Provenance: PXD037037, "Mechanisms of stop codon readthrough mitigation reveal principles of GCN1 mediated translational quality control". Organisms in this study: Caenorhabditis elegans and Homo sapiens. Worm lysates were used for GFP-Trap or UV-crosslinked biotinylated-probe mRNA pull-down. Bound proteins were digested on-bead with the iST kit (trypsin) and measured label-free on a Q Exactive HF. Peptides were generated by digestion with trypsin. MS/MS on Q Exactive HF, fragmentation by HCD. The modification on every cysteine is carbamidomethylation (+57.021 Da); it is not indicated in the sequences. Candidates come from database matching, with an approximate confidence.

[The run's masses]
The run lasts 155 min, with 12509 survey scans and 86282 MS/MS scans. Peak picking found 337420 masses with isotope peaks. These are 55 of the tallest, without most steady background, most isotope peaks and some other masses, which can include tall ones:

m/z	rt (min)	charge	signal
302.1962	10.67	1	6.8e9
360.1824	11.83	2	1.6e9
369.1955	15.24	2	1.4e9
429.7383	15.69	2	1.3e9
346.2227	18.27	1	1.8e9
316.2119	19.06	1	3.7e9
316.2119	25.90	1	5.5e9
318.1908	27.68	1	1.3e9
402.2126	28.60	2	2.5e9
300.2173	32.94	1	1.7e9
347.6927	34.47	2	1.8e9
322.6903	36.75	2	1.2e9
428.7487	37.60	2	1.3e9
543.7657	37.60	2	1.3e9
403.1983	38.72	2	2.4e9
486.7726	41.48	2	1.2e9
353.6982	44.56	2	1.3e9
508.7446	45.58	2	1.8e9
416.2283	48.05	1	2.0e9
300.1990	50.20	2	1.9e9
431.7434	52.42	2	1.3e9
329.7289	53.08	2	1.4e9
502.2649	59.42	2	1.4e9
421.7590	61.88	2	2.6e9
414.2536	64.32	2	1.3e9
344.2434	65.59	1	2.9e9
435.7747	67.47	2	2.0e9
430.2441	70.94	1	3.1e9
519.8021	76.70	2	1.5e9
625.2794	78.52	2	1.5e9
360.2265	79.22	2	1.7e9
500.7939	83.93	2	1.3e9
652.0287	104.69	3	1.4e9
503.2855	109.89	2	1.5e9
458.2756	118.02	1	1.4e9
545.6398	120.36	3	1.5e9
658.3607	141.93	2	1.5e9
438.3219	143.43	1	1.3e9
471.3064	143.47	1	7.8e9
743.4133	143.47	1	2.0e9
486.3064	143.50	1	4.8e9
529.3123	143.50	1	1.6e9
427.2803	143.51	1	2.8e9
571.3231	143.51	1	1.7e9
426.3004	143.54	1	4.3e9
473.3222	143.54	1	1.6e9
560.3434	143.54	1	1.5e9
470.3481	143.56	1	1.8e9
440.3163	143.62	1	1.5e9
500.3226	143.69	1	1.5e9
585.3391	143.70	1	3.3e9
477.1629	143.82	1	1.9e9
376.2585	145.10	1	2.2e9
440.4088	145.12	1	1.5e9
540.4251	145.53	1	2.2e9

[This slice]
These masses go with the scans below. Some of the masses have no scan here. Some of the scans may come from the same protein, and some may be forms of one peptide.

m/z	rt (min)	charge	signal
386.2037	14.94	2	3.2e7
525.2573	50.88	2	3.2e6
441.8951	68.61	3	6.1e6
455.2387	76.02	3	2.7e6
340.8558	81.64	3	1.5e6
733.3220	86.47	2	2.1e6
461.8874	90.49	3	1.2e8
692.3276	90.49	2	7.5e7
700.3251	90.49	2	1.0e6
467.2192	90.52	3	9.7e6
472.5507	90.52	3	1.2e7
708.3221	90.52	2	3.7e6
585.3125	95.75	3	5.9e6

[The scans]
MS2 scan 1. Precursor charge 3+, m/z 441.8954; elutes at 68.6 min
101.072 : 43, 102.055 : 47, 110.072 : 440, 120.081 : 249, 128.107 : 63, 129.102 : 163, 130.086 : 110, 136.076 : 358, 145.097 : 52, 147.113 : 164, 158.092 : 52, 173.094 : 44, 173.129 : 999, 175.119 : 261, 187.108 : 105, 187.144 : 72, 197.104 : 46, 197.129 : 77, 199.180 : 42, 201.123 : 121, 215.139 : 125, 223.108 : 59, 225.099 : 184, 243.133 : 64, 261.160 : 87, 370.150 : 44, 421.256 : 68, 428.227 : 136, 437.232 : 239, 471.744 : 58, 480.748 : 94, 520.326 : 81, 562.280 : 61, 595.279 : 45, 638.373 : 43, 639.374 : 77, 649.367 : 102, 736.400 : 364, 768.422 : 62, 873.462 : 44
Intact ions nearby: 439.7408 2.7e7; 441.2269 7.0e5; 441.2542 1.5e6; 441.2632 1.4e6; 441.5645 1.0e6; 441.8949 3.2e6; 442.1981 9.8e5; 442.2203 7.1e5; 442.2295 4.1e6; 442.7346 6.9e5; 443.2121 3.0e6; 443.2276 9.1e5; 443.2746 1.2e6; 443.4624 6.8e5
Assigned peaks: 175.119 y1 +R; 421.256 y3 +FV; 520.326 y4 +V; 649.367 y5 +E; 736.400 y6 +S; 873.462 y7 +H; 437.232 y7(2+); 480.748 y8(2+) +S; 562.280 y9(2+) +Y; 201.123 b2 +SL; 158.092 y1-17; 428.227 y7-18(2+); 471.744 y8-18(2+); 173.129 a2; 197.104 internal SH-28; 225.099 internal SH; 102.055 Imm-E; 110.072 Imm-H; 120.081 Imm-F; 136.076 Imm-Y
First choice: SLYSHSEVFVR
Conf.: secure, 99%

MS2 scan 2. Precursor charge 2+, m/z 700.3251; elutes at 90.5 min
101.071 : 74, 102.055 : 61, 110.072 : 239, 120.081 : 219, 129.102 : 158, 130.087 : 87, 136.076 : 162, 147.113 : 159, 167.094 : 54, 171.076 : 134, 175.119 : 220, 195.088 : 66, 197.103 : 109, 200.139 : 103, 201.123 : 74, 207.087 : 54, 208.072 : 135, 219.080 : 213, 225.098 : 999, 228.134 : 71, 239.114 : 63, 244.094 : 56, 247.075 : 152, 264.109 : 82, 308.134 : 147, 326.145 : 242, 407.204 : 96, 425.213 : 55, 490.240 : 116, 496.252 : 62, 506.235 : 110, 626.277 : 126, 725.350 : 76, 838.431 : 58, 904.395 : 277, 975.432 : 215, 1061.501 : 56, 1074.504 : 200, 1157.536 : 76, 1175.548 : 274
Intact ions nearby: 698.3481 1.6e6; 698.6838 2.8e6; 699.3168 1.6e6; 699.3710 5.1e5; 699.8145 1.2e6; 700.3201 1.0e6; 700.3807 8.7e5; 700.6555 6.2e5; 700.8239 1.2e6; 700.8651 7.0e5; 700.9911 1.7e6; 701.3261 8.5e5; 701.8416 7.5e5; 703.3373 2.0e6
Assigned peaks: 175.119 y1 +R; 506.235 y3 +W[Oxidation]E; 904.395 y6 +PWD; 975.432 y7 +A; 1074.504 y8 +V; 1175.548 y9 +T; 225.098 b2 +SH; 326.145 b3 +T; 425.213 b4 +V; 496.252 b5 +A; 1157.536 y9-18; 207.087 b2-18; 308.134 b3-18; 407.204 b4-18; 197.103 a2; 201.123 internal TV; 239.114 internal HT; 102.055 Imm-E; 110.072 Imm-H
First choice: SHTVAPWDW[Oxidation]ER
Conf.: outside chance, 30%
Next best: SHTVAPW[Oxidation]DWER - outside chance, 30%; SHTVAP[Oxidation]WDWER - outside chance, 10%
Same sequence; the site is what is uncertain.

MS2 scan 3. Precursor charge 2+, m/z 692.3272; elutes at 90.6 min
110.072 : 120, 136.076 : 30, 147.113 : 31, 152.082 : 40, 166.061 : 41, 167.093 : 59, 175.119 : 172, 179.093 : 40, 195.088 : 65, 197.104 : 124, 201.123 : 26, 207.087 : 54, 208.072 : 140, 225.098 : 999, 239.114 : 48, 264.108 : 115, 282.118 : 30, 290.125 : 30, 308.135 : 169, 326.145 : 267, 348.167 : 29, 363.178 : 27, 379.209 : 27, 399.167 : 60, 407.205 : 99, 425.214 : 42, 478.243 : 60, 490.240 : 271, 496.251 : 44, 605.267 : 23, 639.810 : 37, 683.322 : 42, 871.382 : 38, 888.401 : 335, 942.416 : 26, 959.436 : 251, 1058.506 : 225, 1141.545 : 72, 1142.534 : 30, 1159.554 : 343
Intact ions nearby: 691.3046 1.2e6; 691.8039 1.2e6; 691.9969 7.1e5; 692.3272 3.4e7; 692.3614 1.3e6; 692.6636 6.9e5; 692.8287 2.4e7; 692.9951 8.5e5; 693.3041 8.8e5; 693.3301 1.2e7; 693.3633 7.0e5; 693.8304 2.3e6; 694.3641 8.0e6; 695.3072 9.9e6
Assigned peaks: 175.119 y1 +R; 490.240 y3 +WE; 605.267 y4 +D; 888.401 y6 +PW; 959.436 y7 +A; 1058.506 y8 +V; 1159.554 y9 +T; 225.098 b2 +SH; 326.145 b3 +T; 425.214 b4 +V; 496.251 b5 +A; 942.416 y7-17; 1141.545 y9-18; 1142.534 y9-17; 639.810 y10-18(2+); 207.087 b2-18; 308.135 b3-18; 407.205 b4-18; 478.243 b5-18; 197.104 a2; 683.322 precursor-18(2+); 201.123 internal TV; 239.114 internal HT; 399.167 internal PWD; 110.072 Imm-H
First choice: SHTVAPWDWER
Conf.: secure, 99%

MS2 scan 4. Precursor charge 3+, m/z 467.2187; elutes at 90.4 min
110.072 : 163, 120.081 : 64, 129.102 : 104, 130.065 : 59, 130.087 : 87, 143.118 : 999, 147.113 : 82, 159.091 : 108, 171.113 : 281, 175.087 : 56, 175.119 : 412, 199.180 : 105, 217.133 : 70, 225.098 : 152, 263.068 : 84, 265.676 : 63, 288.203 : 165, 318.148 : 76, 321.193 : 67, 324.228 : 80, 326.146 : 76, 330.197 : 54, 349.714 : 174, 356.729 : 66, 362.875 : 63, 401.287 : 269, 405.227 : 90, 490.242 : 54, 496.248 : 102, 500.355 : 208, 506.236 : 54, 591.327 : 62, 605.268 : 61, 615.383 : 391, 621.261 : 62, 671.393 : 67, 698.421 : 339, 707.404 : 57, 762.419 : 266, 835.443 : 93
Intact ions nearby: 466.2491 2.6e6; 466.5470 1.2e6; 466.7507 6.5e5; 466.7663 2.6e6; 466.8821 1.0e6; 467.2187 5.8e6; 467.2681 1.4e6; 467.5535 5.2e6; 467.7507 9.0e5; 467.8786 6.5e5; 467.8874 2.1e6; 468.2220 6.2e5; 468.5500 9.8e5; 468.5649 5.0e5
Assigned peaks: 175.119 y1 +R; 490.242 y3 +WE; 605.268 y4 +D; 225.098 b2 +SH; 326.146 b3 +T; 496.248 b5 +VA; 110.072 Imm-H; 159.091 Imm-W
First choice: SHTVAPW[Oxidation]DWER
Conf.: outside chance, 30%
Next best: SHTVAPWDW[Oxidation]ER - outside chance, 30%; SHTVAP[Oxidation]WDWER - outside chance, 10%
Same sequence; the site is what is uncertain.

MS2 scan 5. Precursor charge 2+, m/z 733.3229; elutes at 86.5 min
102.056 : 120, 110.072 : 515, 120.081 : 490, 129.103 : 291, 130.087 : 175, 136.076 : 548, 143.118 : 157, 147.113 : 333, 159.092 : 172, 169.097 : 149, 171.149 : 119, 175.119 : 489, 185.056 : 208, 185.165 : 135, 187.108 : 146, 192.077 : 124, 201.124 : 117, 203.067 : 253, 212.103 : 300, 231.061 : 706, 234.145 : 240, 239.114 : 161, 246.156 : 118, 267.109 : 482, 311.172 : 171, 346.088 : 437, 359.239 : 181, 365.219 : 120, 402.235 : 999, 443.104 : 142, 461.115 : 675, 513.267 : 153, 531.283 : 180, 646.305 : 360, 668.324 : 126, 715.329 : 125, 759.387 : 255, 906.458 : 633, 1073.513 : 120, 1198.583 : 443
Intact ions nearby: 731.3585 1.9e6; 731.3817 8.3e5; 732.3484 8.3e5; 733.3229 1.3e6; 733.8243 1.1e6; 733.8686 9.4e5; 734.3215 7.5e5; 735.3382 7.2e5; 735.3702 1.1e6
Assigned peaks: 147.113 y1 +K; 234.145 y2 +S; 402.235 y4 +PA; 531.283 y5 +E; 646.305 y6 +D; 759.387 y7 +I; 906.458 y8 +F; 231.061 b2 +DD; 346.088 b3 +D; 461.115 b4 +D; 129.103 y1-18; 130.087 y1-17; 513.267 y5-18; 443.104 b4-18; 203.067 a2; 169.097 internal PA; 102.056 Imm-E; 120.081 Imm-F
First choice: DDDDVFIDEPASK
Conf.: secure, 99%

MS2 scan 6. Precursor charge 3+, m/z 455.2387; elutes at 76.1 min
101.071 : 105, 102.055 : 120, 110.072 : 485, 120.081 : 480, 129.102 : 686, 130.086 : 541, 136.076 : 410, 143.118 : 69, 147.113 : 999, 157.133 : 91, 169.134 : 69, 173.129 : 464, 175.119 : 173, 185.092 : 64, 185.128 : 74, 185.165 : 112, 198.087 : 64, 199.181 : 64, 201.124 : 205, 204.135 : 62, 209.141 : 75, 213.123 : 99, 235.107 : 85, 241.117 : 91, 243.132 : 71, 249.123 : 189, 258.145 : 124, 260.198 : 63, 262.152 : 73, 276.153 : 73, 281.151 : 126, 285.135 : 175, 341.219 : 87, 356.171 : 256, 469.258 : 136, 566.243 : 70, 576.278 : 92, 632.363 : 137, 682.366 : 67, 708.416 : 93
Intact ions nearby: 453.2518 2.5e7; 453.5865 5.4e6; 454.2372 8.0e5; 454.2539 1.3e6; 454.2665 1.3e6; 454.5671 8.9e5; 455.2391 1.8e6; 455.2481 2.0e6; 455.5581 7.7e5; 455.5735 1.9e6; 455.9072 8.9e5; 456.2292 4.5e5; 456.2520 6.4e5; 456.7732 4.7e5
Assigned peaks: no ion series assigned
First choice: none found

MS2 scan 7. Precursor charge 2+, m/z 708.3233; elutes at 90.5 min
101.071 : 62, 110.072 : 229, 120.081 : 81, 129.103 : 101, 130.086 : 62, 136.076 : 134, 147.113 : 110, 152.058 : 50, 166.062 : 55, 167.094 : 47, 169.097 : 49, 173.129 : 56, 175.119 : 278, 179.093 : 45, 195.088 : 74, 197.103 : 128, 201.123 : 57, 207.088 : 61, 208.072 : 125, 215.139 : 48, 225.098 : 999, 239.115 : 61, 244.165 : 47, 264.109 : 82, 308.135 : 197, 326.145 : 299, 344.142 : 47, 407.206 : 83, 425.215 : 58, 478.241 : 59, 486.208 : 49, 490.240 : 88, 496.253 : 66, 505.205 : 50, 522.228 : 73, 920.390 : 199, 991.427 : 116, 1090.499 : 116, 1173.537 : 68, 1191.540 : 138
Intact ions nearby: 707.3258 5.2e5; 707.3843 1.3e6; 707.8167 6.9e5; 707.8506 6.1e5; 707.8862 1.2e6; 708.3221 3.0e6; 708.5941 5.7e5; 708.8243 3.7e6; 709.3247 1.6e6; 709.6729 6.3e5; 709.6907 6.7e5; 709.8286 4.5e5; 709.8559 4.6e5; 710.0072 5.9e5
Compared with scan 3, this peptide measures about 31.99 Da heavier. The peaks in common include that scan's b2, b3, b4, b5 and y1. Shifted by that mass: that scan's y3 to 522.228, y6 to 920.390, y7 to 991.427, y8 to 1090.499, y9 to 1191.540.
Assigned peaks: 175.119 y1 +R; 522.228 y3 +W[Dioxidation]E; 920.390 y6 +PWD; 991.427 y7 +A; 1090.499 y8 +V; 1191.540 y9 +T; 225.098 b2 +SH; 326.145 b3 +T; 425.215 b4 +V; 496.253 b5 +A; 505.205 y3-17; 1173.537 y9-18; 207.088 b2-18; 308.135 b3-18; 407.206 b4-18; 478.241 b5-18; 197.103 a2; 169.097 internal AP; 173.129 internal TV-28; 201.123 internal TV; 239.115 internal HT; 110.072 Imm-H
First choice: SHTVAPWDW[Dioxidation]ER
Conf.: favoured, 70%
Next best: SHTVAPW[Dioxidation]DWER - outside chance, 20%
Same sequence; the site is what is uncertain.

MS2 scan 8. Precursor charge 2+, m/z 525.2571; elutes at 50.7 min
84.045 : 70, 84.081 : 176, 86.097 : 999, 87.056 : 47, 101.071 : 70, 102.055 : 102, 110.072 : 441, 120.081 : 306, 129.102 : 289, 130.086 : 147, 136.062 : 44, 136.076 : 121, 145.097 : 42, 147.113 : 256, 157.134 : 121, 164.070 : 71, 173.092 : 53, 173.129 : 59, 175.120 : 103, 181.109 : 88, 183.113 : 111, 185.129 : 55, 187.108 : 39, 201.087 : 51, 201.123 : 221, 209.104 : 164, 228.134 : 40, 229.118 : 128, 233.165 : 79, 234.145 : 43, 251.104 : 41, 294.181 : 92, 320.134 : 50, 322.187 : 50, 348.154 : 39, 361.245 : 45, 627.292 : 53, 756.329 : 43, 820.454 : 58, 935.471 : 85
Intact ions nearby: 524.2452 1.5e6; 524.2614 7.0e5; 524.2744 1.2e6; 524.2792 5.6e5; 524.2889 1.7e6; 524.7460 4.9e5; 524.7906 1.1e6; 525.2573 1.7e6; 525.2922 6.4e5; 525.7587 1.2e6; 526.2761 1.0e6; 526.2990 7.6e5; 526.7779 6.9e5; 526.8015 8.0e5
Assigned peaks: 147.113 y1 +K; 294.181 y2 +F; 209.104 b2 +HA; 627.292 b6; 756.329 b7 +E; 129.102 y1-18; 130.086 y1-17; 320.134 b3-18; 181.109 a2; 348.154 internal AEF; 84.045 Imm-E-18; 84.081 Imm-K-17; 102.055 Imm-E; 110.072 Imm-H; 120.081 Imm-F
First choice: HAEFAAEFK
Conf.: secure, 99%

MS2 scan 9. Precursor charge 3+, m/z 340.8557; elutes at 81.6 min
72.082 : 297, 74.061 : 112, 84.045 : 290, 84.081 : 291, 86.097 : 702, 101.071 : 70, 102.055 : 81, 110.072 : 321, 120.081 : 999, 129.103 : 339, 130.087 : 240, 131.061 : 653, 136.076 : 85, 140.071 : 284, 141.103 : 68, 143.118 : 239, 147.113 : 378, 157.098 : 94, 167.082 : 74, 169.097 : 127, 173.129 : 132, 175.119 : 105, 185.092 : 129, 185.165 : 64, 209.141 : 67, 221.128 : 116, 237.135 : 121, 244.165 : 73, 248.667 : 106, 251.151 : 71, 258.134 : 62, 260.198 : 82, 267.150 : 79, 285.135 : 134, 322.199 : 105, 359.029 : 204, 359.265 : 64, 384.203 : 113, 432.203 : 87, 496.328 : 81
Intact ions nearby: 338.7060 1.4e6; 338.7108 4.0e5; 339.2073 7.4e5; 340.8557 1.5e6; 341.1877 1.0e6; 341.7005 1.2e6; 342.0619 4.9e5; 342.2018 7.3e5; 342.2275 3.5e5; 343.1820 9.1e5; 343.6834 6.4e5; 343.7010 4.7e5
Assigned peaks: 147.113 y1 +K; 74.061 y1(2+); 260.198 y2 +I; 359.265 y3 +V; 496.328 y4 +H; 248.667 y4(2+); 322.199 y5(2+) +F; 129.103 y1-18; 130.087 y1-17; 102.055 a1; 209.141 internal HV-28; 237.135 internal HV; 285.135 internal FH; 384.203 internal FHV; 432.203 internal FFH; 72.082 Imm-V; 84.045 Imm-E-18; 84.081 Imm-K-17; 86.097 Imm-L/I; 110.072 Imm-H; 120.081 Imm-F
First choice: ETFFHVIK
Conf.: secure, 99%

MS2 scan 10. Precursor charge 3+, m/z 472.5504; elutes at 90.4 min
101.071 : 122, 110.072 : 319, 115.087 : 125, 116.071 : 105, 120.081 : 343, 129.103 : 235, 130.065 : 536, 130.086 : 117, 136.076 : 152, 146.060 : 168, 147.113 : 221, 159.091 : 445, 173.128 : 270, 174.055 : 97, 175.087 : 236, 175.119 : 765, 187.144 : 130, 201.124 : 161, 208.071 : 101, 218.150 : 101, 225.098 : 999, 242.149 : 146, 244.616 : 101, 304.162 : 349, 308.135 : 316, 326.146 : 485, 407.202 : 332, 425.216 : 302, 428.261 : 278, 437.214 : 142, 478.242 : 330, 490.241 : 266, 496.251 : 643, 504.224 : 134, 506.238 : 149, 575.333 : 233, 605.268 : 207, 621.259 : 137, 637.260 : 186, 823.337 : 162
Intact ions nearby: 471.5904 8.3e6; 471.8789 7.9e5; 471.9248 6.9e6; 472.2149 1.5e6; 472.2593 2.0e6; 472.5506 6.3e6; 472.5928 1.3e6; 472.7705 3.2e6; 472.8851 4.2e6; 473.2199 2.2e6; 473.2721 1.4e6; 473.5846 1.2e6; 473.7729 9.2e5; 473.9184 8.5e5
Compared with scan 3, this peptide measures about 31.99 Da heavier. Recurring here: scan 3's b2, b3, b4, b5, y1, y3 and y4.
Assigned peaks: 175.119 y1 +R; 304.162 y2 +E; 490.241 y3 +W; 605.268 y4 +D; 823.337 y5 +W[Dioxidation]; 225.098 b2 +SH; 326.146 b3 +T; 425.216 b4 +V; 496.251 b5 +A; 621.259 b10(2+); 308.135 b3-18; 407.202 b4-18; 478.242 b5-18; 173.128 internal TV-28; 201.124 internal TV; 110.072 Imm-H; 159.091 Imm-W
First choice: SHTVAPW[Dioxidation]DWER
Conf.: probable, 85%

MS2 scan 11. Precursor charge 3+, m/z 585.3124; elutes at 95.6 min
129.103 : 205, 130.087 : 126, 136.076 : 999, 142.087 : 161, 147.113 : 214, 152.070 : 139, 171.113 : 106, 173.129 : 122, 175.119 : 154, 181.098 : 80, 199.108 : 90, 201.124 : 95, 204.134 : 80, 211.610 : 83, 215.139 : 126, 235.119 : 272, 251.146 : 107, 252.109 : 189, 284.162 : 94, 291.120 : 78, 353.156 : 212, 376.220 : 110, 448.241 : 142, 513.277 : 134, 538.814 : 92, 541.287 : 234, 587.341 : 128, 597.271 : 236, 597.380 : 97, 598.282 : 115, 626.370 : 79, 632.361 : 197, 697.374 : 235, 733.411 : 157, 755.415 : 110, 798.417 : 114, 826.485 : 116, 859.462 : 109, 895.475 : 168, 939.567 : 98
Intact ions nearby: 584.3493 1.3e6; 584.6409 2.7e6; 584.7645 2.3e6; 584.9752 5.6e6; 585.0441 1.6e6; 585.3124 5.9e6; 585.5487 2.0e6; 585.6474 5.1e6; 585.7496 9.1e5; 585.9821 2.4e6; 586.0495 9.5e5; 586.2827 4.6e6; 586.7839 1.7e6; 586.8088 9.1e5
Assigned peaks: no ion series assigned
First choice: no reliable match

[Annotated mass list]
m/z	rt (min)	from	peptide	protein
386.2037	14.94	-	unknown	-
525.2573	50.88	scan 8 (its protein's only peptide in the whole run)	HAEFAAEFK	ugt-7 (rests on one peptide)
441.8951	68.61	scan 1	SLYSHSEVFVR	hsp-75
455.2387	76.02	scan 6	unknown	-
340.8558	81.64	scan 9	ETFFHVIK	RAD50-interacting protein 1 (E1B6W2)
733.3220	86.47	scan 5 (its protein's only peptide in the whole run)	DDDDVFIDEPASK	Lysosomal cobalamin transporter (Q21956) (rests on one peptide)
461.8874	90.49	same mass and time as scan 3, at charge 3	SHTVAPWDWER	Cytochrome c oxidase subunit 4 (P90860)
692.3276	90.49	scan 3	SHTVAPWDWER	Cytochrome c oxidase subunit 4 (P90860)
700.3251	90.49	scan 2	SHTVAPWDW[Oxidation]ER (only a guess)	Cytochrome c oxidase subunit 4 (P90860), if the peptide is right
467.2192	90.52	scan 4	SHTVAPW[Oxidation]DWER (only a guess)	Cytochrome c oxidase subunit 4 (P90860), if the peptide is right
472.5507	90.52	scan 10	SHTVAPW[Dioxidation]DWER	Cytochrome c oxidase subunit 4 (P90860)
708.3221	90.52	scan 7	SHTVAPWDW[Dioxidation]ER (site uncertain)	Cytochrome c oxidase subunit 4 (P90860)
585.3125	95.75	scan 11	unknown	-